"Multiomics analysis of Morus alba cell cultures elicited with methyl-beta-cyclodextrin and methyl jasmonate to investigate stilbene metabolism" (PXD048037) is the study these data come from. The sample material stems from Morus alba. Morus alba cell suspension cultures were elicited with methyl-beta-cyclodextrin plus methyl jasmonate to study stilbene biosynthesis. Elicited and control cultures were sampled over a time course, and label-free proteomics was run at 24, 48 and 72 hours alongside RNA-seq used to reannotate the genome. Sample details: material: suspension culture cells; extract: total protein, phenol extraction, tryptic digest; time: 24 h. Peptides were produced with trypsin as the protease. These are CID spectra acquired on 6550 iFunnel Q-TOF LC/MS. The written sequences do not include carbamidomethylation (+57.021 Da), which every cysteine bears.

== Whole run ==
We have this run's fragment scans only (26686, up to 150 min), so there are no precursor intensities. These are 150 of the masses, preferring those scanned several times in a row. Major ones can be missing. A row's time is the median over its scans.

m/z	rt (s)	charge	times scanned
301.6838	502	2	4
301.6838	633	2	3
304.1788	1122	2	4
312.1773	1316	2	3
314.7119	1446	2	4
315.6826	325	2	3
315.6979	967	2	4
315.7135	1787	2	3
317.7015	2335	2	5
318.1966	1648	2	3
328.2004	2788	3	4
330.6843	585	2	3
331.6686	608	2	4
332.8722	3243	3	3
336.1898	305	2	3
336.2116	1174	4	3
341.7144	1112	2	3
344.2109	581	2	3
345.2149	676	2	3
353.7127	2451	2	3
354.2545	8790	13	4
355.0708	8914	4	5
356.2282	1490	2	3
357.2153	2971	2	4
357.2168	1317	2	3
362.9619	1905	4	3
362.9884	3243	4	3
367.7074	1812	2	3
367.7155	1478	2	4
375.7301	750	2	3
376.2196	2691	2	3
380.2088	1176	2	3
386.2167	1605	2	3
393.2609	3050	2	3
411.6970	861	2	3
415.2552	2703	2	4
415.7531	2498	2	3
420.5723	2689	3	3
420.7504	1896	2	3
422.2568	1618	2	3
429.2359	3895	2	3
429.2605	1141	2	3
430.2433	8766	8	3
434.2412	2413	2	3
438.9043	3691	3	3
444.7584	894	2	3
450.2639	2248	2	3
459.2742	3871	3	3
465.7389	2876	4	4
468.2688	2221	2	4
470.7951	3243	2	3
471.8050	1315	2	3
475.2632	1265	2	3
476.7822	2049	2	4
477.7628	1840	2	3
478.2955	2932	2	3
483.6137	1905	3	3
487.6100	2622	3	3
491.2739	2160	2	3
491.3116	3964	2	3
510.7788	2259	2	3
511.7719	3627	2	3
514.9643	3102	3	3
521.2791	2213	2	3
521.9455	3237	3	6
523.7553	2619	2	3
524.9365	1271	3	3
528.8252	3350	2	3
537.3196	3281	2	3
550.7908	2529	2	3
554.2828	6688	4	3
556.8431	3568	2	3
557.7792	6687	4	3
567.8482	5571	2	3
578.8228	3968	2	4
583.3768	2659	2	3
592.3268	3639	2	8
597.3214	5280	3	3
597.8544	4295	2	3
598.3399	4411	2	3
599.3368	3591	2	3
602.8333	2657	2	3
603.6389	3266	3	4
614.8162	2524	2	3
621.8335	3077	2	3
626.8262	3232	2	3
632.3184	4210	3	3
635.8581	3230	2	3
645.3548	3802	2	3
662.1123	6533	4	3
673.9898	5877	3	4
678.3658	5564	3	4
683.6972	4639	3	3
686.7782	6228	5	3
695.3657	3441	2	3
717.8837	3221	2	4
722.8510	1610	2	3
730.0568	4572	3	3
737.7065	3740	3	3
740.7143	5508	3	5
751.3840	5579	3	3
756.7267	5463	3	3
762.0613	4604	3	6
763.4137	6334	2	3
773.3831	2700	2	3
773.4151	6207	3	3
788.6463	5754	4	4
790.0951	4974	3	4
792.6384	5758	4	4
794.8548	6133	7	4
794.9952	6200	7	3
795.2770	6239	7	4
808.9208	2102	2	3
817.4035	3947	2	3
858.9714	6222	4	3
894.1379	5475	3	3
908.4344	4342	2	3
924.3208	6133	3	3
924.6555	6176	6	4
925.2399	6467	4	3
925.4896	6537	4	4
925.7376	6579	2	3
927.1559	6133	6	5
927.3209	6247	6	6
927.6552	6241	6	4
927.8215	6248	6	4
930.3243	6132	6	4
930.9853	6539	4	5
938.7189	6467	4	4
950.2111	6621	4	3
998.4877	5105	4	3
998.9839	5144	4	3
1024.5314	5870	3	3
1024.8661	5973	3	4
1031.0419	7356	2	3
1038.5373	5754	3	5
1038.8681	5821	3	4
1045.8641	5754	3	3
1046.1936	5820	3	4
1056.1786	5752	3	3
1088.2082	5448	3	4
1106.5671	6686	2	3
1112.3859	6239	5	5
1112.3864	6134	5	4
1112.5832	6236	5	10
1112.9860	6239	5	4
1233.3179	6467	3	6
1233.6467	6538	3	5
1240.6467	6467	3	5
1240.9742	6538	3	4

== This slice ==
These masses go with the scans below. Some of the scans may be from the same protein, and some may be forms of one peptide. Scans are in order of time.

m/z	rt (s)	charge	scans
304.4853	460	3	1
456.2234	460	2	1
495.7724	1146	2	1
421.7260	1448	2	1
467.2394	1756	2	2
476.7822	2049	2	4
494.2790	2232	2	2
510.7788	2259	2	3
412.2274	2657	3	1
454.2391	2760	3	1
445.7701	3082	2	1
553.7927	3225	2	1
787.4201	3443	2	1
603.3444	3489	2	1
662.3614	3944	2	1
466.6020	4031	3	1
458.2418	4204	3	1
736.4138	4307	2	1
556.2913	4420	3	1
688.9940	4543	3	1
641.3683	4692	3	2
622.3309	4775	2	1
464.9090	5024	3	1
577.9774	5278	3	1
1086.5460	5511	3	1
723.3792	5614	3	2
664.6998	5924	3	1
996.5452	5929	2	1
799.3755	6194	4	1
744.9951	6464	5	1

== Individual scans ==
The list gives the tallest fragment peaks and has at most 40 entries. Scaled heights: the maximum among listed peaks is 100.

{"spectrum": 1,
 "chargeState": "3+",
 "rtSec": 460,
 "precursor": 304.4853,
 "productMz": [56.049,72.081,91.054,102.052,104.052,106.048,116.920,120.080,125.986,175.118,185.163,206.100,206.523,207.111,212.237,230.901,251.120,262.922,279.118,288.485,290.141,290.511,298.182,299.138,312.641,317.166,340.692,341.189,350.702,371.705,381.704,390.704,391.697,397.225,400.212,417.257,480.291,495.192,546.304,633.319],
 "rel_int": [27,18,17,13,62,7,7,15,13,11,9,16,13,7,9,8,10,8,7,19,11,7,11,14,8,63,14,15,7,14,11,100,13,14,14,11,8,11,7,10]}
Annotated peaks:
104.052 → immonium M
120.080 → immonium F
175.118 → y1
251.120 → a2
279.118 → b2
317.166 → y5²⁺
381.704 → y6-H2O²⁺
390.704 → y6²⁺
417.257 → y3
495.192 → b4
546.304 → y4
633.319 → y5
Sequence: MFSENKR
Posterior probability: 95%

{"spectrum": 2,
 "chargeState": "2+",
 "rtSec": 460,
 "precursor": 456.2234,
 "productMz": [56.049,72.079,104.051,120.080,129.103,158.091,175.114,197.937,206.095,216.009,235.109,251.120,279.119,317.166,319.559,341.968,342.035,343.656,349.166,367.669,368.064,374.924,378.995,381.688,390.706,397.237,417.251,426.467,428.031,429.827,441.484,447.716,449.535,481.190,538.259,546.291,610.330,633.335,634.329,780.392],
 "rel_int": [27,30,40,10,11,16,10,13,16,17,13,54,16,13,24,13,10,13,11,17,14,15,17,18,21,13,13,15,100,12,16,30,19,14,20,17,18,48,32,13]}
Same neutral mass as scan 1, in a different charge state and at about the same time. Recurring here: scan 1's b2, y1, y3, y4, y5²⁺ and y6²⁺.
Annotated peaks:
104.051 → immonium M
120.080 → immonium F
158.091 → y1-NH3
175.114 → y1
251.120 → a2
279.119 → b2
317.166 → y5²⁺
381.688 → y6-H2O²⁺
390.706 → y6²⁺
417.251 → y3
447.716 → precursor-NH3²⁺
546.291 → y4
633.335 → y5
780.392 → y6
Sequence: MFSENKR
Posterior probability: 95%

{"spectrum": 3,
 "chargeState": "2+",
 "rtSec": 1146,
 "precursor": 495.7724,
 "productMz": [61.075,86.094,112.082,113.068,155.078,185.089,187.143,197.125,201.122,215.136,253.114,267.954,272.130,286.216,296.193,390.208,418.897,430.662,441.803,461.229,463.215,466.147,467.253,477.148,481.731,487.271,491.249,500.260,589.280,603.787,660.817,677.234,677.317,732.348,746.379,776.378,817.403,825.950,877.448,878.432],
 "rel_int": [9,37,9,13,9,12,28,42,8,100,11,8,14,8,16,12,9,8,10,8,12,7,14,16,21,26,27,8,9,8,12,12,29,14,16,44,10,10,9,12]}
Annotated peaks:
86.094 → immonium L/I
187.143 → a2
197.125 → b2-H2O
201.122 → TV internal
215.136 → b2
272.130 → y2-NH3
286.216 → a3
296.193 → b3-H2O
390.208 → y3
491.249 → y4
500.260 → b5
677.317 → y6
776.378 → y7
877.448 → y8
Sequence: LTVDATTNR
Posterior probability: 90%

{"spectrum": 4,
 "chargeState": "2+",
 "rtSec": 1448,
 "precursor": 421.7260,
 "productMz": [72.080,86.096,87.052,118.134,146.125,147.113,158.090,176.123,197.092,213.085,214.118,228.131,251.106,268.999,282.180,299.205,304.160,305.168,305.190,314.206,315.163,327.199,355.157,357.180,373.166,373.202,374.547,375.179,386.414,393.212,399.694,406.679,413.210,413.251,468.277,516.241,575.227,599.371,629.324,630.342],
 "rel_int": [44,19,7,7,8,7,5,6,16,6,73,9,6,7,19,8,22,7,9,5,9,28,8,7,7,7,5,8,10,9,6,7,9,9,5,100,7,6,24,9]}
Annotated peaks:
72.080 → immonium V
86.096 → immonium L/I
158.090 → y1-NH3
197.092 → b2-NH3
213.085 → PD internal
214.118 → b2
228.131 → NI internal
299.205 → a3
304.160 → y2
315.163 → y5²⁺
327.199 → b3
413.210 → precursor-NH3²⁺
516.241 → y4
629.324 → y5
Sequence: VNIPDER
Posterior probability: 70%

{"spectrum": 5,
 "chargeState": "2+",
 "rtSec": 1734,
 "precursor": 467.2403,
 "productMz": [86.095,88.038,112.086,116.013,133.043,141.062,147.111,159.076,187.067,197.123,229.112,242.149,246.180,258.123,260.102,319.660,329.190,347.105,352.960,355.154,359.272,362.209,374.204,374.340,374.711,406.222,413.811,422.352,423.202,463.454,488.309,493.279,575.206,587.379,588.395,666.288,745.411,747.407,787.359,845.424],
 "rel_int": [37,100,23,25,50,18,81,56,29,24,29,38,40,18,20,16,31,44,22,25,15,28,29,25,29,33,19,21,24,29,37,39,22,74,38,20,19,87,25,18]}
Annotated peaks:
86.095 → immonium L/I
88.038 → a1
133.043 → immonium C(cam)
147.111 → y1
159.076 → a2
246.180 → y2
347.105 → b3
359.272 → y3
374.204 → y6²⁺
488.309 → y4
575.206 → b5
587.379 → y5
747.407 → y6
787.359 → b7
Sequence: DACVEIVK
Posterior probability: 99%

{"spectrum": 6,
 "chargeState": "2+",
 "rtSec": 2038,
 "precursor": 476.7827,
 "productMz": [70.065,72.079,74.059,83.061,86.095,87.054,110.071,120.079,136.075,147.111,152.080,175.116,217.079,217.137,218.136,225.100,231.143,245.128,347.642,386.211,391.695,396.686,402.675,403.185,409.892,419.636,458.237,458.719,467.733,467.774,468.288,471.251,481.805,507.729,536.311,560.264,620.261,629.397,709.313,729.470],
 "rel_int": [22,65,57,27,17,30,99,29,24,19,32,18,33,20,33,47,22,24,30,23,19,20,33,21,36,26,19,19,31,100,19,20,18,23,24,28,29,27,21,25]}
Annotated peaks:
72.079 → immonium V
86.095 → immonium L/I
110.071 → immonium H
175.116 → y1
225.100 → b2
467.774 → precursor-H2O²⁺
536.311 → b5
629.397 → y5
Sequence: HSVLVLER
Posterior probability: 95%

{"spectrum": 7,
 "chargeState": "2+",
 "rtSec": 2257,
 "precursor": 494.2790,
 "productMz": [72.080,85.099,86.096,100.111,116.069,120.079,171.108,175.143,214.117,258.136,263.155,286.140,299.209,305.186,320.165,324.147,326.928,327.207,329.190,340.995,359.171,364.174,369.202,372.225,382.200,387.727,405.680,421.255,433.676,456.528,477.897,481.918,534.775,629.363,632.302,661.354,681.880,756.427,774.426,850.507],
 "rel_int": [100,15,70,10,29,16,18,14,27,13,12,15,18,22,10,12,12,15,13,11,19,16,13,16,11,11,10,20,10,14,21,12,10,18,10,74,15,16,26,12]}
Annotated peaks:
72.080 → immonium V
86.096 → immonium L/I
214.117 → b3
286.140 → IGD internal
299.209 → a4
305.186 → y3
327.207 → b4
387.727 → y8²⁺
661.354 → y7
756.427 → y8-H2O
774.426 → y8
Sequence: GGVIGDLAASK
Posterior probability: 85%

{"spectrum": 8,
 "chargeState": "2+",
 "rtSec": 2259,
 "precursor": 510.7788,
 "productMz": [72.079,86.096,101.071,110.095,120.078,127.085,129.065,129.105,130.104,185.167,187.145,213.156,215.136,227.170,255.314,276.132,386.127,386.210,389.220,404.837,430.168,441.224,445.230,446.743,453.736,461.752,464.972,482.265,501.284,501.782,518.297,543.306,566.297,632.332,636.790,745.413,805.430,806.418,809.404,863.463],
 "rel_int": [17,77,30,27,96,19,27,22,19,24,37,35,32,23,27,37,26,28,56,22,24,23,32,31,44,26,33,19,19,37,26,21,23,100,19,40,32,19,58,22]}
Annotated peaks:
86.096 → immonium L/I
101.071 → a2
120.078 → immonium F
129.065 → b2
276.132 → b3
389.220 → b4
446.743 → y8²⁺
482.265 → y9²⁺
518.297 → y5
632.332 → y6
745.413 → y7
Sequence: GAFLNGNSIK
Posterior probability: 99%

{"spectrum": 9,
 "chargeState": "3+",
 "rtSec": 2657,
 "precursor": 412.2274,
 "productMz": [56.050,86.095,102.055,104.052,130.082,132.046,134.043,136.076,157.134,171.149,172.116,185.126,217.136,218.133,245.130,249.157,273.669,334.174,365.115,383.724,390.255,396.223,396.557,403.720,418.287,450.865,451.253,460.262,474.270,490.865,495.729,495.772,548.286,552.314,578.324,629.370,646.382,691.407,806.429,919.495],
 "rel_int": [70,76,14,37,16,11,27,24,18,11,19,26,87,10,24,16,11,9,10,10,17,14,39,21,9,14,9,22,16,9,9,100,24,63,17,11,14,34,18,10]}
Annotated peaks:
86.095 → immonium L/I
102.055 → immonium E
104.052 → immonium M
157.134 → IA-CO internal
185.126 → IA internal
217.136 → a2
245.130 → b2
403.720 → y6²⁺
451.253 → y7-H2O²⁺
460.262 → y7²⁺
495.772 → y8²⁺
552.314 → y9²⁺
629.370 → y5-NH3
646.382 → y5
806.429 → y6
919.495 → y7
Sequence: MIAICTELRK
Posterior probability: 99%

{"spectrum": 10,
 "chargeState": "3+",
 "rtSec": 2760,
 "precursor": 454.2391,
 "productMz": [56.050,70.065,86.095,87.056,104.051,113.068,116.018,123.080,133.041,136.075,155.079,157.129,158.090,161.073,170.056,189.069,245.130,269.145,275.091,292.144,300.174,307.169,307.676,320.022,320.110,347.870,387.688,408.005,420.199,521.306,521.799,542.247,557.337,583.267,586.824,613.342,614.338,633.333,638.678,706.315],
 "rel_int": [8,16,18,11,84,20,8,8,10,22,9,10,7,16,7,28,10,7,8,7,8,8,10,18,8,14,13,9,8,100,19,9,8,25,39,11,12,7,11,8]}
Annotated peaks:
70.065 → immonium P
86.095 → immonium L/I
104.051 → immonium M
158.090 → y1-NH3
161.073 → a2
189.069 → b2
320.110 → b3
521.306 → y9²⁺
586.824 → y10²⁺
Sequence: GMMPGIQETLKR
Posterior probability: 60%

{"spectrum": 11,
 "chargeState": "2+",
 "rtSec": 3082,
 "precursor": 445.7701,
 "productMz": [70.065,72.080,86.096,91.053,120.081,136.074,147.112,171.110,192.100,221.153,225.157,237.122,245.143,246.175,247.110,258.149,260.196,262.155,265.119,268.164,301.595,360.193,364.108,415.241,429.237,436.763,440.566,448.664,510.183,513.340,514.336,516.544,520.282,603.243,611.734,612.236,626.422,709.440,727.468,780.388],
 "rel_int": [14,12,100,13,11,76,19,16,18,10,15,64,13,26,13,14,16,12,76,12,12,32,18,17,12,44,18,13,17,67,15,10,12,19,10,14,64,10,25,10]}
Annotated peaks:
70.065 → immonium P
72.080 → immonium V
86.096 → immonium L/I
136.074 → immonium Y
147.112 → y1
237.122 → a2
247.110 → b2-H2O
265.119 → b2
268.164 → IPG internal
360.193 → b3-H2O
436.763 → precursor-H2O²⁺
513.340 → y5
626.422 → y6
727.468 → y7
Sequence: YTIPGIVK
Posterior probability: 95%

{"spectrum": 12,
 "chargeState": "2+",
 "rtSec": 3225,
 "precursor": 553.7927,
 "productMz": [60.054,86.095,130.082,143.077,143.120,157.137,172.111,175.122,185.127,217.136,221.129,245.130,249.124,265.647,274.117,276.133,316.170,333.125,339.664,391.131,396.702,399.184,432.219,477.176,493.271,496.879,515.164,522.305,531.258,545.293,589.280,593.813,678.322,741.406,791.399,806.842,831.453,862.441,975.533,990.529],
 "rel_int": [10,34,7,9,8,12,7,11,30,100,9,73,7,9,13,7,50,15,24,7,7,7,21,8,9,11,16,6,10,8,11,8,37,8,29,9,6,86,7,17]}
Annotated peaks:
86.095 → immonium L/I
175.122 → y1
185.127 → IA internal
217.136 → a2
245.130 → b2
316.170 → b3
339.664 → y5²⁺
589.280 → b5
678.322 → y5
791.399 → y6
862.441 → y7
975.533 → y8
Sequence: MIAICTELR
Posterior probability: 99%

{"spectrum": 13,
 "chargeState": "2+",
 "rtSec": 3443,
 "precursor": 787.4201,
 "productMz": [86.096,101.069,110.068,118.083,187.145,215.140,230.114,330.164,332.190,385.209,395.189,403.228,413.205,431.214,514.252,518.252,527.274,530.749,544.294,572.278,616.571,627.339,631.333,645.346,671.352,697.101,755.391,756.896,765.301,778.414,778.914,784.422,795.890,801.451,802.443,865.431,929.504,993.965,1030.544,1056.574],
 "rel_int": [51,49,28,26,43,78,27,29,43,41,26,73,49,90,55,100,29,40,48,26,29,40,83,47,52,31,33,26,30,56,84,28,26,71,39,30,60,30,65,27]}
Annotated peaks:
86.096 → immonium L/I
187.145 → a2
215.140 → b2
230.114 → TQ internal
330.164 → SEL internal
332.190 → y3
403.228 → y4
413.205 → b4-H2O
431.214 → b4
518.252 → y5
544.294 → b5
627.339 → b6-H2O
631.333 → y6
645.346 → b6
671.352 → y13-H2O²⁺
755.391 → b7-H2O
778.414 → precursor-H2O²⁺
778.914 → precursor-NH3²⁺
784.422 → y8-NH3
801.451 → y8
929.504 → y9
1030.544 → y10
1056.574 → b10
Sequence: ITSELTQGILDAGQK
Posterior probability: 90%

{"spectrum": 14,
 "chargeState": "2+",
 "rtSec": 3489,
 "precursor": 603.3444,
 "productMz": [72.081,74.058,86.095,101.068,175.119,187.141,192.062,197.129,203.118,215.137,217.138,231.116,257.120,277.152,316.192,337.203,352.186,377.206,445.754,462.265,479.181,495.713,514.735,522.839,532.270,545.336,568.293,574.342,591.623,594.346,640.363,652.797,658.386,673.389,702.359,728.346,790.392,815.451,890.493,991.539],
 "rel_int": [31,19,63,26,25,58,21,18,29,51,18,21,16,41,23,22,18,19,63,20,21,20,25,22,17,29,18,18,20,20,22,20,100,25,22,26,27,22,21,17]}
Annotated peaks:
72.081 → immonium V
86.095 → immonium L/I
175.119 → y1
277.152 → b2
532.270 → y4
702.359 → y6
815.451 → y7
Sequence: LYLLAVGHYR at M+1
Posterior probability: 70%

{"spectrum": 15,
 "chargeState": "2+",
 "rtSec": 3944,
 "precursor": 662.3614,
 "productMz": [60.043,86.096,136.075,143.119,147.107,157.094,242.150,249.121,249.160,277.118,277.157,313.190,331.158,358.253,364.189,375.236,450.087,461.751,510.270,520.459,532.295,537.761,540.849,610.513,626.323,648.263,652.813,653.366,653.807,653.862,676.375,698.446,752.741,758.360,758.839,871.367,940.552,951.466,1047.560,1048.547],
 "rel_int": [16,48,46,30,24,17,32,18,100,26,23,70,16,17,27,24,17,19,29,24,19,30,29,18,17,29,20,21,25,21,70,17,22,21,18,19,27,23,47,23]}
Annotated peaks:
86.096 → immonium L/I
136.075 → immonium Y
249.160 → a2
277.157 → b2
364.189 → b3
375.236 → y3
676.375 → y6
1047.560 → y10
Sequence: LYSGNLGMISLR
Posterior probability: 90%

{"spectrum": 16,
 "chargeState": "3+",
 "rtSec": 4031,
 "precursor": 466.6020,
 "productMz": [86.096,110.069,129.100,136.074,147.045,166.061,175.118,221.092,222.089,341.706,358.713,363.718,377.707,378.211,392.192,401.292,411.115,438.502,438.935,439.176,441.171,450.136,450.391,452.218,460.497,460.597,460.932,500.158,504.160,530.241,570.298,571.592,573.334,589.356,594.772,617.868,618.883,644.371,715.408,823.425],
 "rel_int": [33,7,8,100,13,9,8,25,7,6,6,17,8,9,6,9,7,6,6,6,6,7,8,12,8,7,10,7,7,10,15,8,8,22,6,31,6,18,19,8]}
Annotated peaks:
86.096 → immonium L/I
110.069 → immonium H
136.074 → immonium Y
175.118 → y1
221.092 → b2
460.597 → precursor-H2O³⁺
460.932 → precursor-H2O³⁺ M+1
570.298 → b5
573.334 → y5
589.356 → y11²⁺
617.868 → y12²⁺
644.371 → y6
715.408 → y7
Sequence: YGLVHIAAGDLLR
Posterior probability: 99%

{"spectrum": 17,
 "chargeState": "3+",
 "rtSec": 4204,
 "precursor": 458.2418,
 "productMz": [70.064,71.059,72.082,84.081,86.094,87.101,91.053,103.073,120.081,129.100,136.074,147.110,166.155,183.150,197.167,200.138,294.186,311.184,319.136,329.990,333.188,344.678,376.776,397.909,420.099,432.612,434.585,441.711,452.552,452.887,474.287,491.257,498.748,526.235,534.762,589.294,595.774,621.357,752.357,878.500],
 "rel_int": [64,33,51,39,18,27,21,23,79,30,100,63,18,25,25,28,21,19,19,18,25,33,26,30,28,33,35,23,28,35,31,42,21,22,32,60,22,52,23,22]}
Annotated peaks:
70.064 → immonium P
72.082 → immonium V
84.081 → immonium K-NH3
86.094 → immonium L/I
120.081 → immonium F
129.100 → y1-H2O
136.074 → immonium Y
147.110 → y1
311.184 → y5²⁺
441.711 → b7-NH3²⁺
474.287 → y4
498.748 → y8²⁺
589.294 → b5
621.357 → y5
752.357 → b6
Sequence: KTFPDYFDVLK
Posterior probability: 99%

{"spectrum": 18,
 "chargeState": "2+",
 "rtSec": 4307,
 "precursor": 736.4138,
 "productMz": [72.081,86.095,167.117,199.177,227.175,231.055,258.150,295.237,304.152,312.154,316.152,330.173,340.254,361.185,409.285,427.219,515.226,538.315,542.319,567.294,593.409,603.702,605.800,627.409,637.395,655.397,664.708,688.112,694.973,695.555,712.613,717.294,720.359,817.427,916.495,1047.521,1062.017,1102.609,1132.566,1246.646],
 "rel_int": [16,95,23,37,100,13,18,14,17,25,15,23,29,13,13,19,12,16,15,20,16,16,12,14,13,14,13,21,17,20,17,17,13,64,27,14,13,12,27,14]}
Annotated peaks:
72.081 → immonium V
86.095 → immonium L/I
199.177 → a2
227.175 → b2
316.152 → SEV internal
340.254 → b3
409.285 → b4-H2O
427.219 → EVPT internal
538.315 → b5-H2O
627.409 → a6
637.395 → b6-H2O
655.397 → b6
720.359 → y6
817.427 → y7
916.495 → y8
1132.566 → y10
Sequence: ILISEVPTMAIER
Posterior probability: 90%

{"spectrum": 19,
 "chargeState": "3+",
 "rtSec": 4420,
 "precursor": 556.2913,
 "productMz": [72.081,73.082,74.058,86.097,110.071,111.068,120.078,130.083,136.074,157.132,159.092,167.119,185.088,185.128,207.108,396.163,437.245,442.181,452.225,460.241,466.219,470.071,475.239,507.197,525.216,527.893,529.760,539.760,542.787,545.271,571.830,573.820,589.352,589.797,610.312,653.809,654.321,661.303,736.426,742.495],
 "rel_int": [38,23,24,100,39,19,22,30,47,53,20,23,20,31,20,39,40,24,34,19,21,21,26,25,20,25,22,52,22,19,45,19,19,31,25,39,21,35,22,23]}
Annotated peaks:
72.081 → immonium V
86.097 → immonium L/I
110.071 → immonium H
120.078 → immonium F
396.163 → b3
437.245 → y7²⁺
466.219 → b8²⁺
507.197 → b4-H2O
525.216 → b4
539.760 → b9²⁺
571.830 → y10²⁺
589.352 → y5
653.809 → b11²⁺
736.426 → y6
Sequence: [Gln->pyro-Glu]-QFHEIVGHFVEITK
Posterior probability: 90%

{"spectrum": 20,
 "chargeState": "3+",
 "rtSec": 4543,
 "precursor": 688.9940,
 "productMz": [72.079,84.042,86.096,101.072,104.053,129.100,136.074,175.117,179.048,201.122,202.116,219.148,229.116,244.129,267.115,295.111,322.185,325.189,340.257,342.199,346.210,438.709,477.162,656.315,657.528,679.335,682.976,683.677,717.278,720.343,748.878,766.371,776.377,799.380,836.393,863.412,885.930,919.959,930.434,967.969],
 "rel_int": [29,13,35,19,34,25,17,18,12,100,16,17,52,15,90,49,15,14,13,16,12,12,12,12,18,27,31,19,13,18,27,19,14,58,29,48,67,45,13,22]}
Annotated peaks:
72.079 → immonium V
86.096 → immonium L/I
101.072 → immonium Q
104.053 → immonium M
136.074 → immonium Y
175.117 → y1
244.129 → DK internal
267.115 → a2
295.111 → b2
322.185 → y2
679.335 → y5
682.976 → precursor-H2O³⁺
766.371 → y6
836.393 → y13²⁺
885.930 → y14²⁺
Sequence: MYVQDKIEEYSDEIFR
Posterior probability: 90%

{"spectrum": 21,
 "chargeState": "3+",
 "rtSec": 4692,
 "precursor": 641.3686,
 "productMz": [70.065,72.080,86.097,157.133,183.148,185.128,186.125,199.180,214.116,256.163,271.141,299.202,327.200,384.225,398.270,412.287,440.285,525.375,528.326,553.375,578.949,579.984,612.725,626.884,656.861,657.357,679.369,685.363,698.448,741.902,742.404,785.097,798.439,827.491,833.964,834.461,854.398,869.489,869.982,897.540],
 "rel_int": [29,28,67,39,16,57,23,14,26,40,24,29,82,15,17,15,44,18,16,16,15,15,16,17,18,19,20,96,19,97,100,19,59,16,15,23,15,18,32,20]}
Annotated peaks:
72.080 → immonium V
86.097 → immonium L/I
157.133 → a2
185.128 → b2
440.285 → b5
525.375 → a6
553.375 → b6
656.861 → y11²⁺
657.357 → y11²⁺ M+1
685.363 → y12²⁺
741.902 → y13²⁺
742.404 → y13²⁺ M+1
869.489 → y16²⁺
Sequence: LAIAAIGKLMFAQFSELV
Posterior probability: 25%

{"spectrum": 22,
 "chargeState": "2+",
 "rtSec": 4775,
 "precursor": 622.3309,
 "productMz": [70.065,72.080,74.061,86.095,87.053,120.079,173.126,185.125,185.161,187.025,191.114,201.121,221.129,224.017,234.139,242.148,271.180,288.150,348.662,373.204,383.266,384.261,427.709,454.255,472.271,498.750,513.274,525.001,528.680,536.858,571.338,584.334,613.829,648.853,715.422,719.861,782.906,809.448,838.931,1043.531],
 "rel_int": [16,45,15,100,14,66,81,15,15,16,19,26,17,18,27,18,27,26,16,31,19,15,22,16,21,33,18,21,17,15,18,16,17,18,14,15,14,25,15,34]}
Annotated peaks:
72.080 → immonium V
74.061 → immonium T
86.095 → immonium L/I
120.079 → immonium F
173.126 → a2
201.121 → b2
513.274 → y9-H2O²⁺
613.829 → precursor-NH3²⁺
809.448 → y7
1043.531 → y9
Sequence: SLSFTVFLDSK
Posterior probability: 60%

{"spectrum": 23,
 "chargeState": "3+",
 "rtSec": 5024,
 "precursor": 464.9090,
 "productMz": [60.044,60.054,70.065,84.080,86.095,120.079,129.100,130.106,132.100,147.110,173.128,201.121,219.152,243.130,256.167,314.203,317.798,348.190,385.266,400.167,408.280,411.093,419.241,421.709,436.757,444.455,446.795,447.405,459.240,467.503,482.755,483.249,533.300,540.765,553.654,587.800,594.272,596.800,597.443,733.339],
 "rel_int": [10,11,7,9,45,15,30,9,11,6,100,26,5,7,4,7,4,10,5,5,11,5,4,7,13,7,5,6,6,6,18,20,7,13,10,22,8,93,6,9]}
Annotated peaks:
60.044 → a1
84.080 → immonium K-NH3
86.095 → immonium L/I
120.079 → immonium F
129.100 → y1-H2O
147.110 → y1
173.128 → a2
201.121 → b2
314.203 → b3
421.709 → b7-H2O²⁺
459.240 → precursor-NH3³⁺
482.755 → y8²⁺
533.300 → y5
587.800 → y10-H2O²⁺
596.800 → y10²⁺
Sequence: SLLDHFFTDLGK
Posterior probability: 90%

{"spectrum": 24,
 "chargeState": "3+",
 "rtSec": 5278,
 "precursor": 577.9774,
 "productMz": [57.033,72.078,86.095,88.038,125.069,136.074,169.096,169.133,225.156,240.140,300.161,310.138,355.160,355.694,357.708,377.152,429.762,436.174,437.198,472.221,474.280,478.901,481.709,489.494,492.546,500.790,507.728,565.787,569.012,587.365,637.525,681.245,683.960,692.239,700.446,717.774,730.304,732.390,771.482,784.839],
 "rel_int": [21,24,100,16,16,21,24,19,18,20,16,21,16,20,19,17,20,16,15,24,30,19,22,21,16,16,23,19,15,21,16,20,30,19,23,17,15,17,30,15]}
Annotated peaks:
86.095 → immonium L/I
88.038 → immonium D
136.074 → immonium Y
429.762 → y7²⁺
474.280 → y3
587.365 → y4
700.446 → y5
771.482 → y6
Sequence: LPAAADDGYSALLWLR
Posterior probability: 90%

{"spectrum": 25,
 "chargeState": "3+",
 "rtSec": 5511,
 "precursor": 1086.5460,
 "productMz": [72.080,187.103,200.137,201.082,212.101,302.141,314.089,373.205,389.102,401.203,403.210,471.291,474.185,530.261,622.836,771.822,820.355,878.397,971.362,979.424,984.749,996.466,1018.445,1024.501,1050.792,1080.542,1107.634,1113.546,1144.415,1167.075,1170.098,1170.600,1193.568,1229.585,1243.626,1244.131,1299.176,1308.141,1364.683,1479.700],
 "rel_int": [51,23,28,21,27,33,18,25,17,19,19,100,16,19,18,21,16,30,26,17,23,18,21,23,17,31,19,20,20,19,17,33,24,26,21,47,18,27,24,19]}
Annotated peaks:
72.080 → immonium V
373.205 → a4
401.203 → b4
471.291 → y4
1080.542 → precursor-H2O³⁺
1107.634 → y9
1113.546 → y20²⁺
1167.075 → b22-H2O²⁺
1170.098 → y21²⁺
1170.600 → y21²⁺ M+1
1243.626 → y22²⁺
1244.131 → y22²⁺ M+1
1308.141 → y23²⁺
1364.683 → y24²⁺
Sequence: VSDVELEFLTGSDKIDDESALSLWHPNLK
Posterior probability: 90%

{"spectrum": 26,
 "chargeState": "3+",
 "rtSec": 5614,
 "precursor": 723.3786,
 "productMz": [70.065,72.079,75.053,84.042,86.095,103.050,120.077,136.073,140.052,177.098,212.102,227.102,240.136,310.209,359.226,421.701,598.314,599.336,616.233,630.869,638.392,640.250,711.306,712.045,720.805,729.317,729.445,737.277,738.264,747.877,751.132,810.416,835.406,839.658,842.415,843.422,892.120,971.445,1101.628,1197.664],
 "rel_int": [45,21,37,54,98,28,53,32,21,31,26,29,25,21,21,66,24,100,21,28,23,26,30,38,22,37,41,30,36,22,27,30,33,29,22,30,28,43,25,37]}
Annotated peaks:
70.065 → immonium P
84.042 → immonium E-H2O
86.095 → immonium L/I
212.102 → b2
599.336 → y10²⁺
616.233 → b6
711.306 → b7-H2O
729.317 → b7
729.445 → y6
971.445 → b9
1197.664 → y10
Sequence: NPSADMLLEPEELNLELIK
Posterior probability: 90%

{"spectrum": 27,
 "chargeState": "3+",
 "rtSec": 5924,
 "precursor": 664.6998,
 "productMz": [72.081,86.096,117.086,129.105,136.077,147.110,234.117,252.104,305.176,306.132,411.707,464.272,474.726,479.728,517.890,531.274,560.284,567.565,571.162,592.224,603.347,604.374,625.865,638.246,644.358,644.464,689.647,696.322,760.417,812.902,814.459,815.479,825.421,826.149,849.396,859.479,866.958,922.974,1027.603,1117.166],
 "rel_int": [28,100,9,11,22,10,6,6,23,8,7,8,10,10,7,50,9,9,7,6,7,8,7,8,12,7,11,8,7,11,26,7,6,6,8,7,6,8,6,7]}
Annotated peaks:
72.081 → immonium V
86.096 → immonium L/I
136.077 → immonium Y
147.110 → y1
305.176 → y3
464.272 → y9²⁺
531.274 → y5
560.284 → b5
644.358 → y6
814.459 → y8
Sequence: ANNFLYVSGVLGLIPETGK
Posterior probability: 90%

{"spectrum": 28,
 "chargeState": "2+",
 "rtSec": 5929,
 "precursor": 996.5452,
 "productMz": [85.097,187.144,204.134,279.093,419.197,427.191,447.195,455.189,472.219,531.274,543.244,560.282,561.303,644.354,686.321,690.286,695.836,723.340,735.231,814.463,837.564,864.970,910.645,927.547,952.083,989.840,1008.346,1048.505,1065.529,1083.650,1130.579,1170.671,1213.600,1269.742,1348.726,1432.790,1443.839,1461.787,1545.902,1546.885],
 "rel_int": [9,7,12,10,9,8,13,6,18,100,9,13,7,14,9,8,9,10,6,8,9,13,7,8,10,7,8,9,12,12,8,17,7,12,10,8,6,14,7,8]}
The same neutral mass as scan 27, at another charge and at about the same time. Shared peaks include scan 27's b5, y5, y6 and y8.
Annotated peaks:
204.134 → y2
447.195 → b4
531.274 → y5
560.282 → b5
644.354 → y6
723.340 → b6
814.463 → y8
927.547 → y9
1048.505 → b10-NH3
1065.529 → b10
1083.650 → y11
1170.671 → y12
1269.742 → y13
1348.726 → b13
1432.790 → y14
1461.787 → b14
1545.902 → y15
Sequence: ANNFLYVSGVLGLIPETGK
Posterior probability: 99%

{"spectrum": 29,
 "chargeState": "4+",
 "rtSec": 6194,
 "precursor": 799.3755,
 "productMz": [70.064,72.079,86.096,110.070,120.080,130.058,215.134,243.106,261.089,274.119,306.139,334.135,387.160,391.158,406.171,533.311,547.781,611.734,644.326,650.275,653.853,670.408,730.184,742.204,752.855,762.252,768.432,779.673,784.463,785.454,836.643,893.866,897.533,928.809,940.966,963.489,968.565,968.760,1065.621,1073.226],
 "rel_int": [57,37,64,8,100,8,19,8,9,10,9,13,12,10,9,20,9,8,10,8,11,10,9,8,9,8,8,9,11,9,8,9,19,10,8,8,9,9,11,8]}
Annotated peaks: -
Sequence: unknown

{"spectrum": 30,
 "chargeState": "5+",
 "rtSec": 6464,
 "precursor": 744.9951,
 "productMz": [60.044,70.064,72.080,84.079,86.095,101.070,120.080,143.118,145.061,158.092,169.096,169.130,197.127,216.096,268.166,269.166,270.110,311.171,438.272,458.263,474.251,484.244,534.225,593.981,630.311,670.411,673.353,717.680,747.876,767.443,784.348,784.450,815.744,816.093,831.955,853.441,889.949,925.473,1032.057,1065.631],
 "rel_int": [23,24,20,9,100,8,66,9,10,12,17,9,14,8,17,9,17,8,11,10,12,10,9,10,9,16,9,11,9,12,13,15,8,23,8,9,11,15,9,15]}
Annotated peaks: -
Sequence: unidentified

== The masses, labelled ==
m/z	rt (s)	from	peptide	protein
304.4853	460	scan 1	MFSENKR	E2 ubiquitin-conjugating enzyme (W9QKI5)
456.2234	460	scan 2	MFSENKR	E2 ubiquitin-conjugating enzyme (W9QKI5)
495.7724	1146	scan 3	LTVDATTNR	Inositol-1-monophosphatase (W9RJH3)
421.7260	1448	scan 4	VNIPDER (uncertain)	Obg-like ATPase 1 (W9R7J9), if the peptide is right
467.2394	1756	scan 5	DACVEIVK	proline--tRNA ligase (W9T0E9)
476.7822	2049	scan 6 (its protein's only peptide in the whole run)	HSVLVLER	(R)-mandelonitrile lyase (W9RK52) (rests on one peptide)
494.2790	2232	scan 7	GGVIGDLAASK	Nuclear matrix constituent protein 1-like protein (W9R5Q2)
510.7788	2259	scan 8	GAFLNGNSIK	Inositol-1-monophosphatase (W9RJH3)
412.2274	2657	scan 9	MIAICTELRK	3-phosphoshikimate 1-carboxyvinyltransferase (W9RXC5)
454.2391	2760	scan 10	GMMPGIQETLKR (uncertain)	Ferredoxin--NADP reductase, chloroplastic (W9R7S9), if the peptide is right
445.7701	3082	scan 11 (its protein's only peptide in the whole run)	YTIPGIVK	Sex determination protein tasselseed-2 (W9RB79) (rests on one peptide)
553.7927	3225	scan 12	MIAICTELR	3-phosphoshikimate 1-carboxyvinyltransferase (W9RXC5)
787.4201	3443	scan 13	ITSELTQGILDAGQK	glutamate-1-semialdehyde 2,1-aminomutase (W9R5H4)
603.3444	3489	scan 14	LYLLAVGHYR at M+1 (uncertain)	Mitochondrial fission 1 protein (W9S2K9), if the peptide is right
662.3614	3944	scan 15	LYSGNLGMISLR	alanine--glyoxylate transaminase (W9RBE3)
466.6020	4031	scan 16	YGLVHIAAGDLLR	adenylate kinase (W9SPM1)
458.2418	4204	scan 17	KTFPDYFDVLK	3-phosphoshikimate 1-carboxyvinyltransferase (W9RXC5)
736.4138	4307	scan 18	ILISEVPTMAIER	DNA-directed RNA polymerases I and III subunit RPAC1 (W9QYH6)
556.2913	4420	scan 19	[Gln->pyro-Glu]-QFHEIVGHFVEITK	Transcription factor Pur-alpha 1 (W9R7X0)
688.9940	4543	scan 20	MYVQDKIEEYSDEIFR	Ferredoxin--NADP reductase, chloroplastic (W9R7S9)
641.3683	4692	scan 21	LAIAAIGKLMFAQFSELV (only a guess)	PAL, if the peptide is right
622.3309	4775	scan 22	SLSFTVFLDSK (uncertain)	Alpha-L-fucosidase 2 (W9QW37), if the peptide is right
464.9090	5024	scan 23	SLLDHFFTDLGK	Dynamin-related protein 5A (W9RMA5)
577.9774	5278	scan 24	LPAAADDGYSALLWLR	Putative carboxylesterase 6 (W9RTE1)
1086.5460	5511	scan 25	VSDVELEFLTGSDKIDDESALSLWHPNLK	fructokinase (W9RP12)
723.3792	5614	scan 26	NPSADMLLEPEELNLELIK	fructokinase (W9RP12)
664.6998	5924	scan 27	ANNFLYVSGVLGLIPETGK	Uncharacterized protein (W9R0G1)
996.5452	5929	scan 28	ANNFLYVSGVLGLIPETGK	Uncharacterized protein (W9R0G1)
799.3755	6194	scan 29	unassigned	-
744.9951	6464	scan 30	unassigned	-

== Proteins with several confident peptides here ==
- Scans 3 and 8: 2 peptides of Inositol-1-monophosphatase (L484_004271, W9RJH3, Morus notabilis). These scans cover residues 228-237 and 272-280 of its 371 residues.
- Scans 9, 12 and 17: 3 peptides of 3-phosphoshikimate 1-carboxyvinyltransferase (L484_025581, W9RXC5, Morus notabilis). These scans cover residues 444-453 and 510-520 of its 525 residues.
- Scans 25 and 26: 2 peptides of fructokinase (L484_003616, W9RP12, Morus notabilis). These scans cover residues 118-136 and 204-232 of its 330 residues.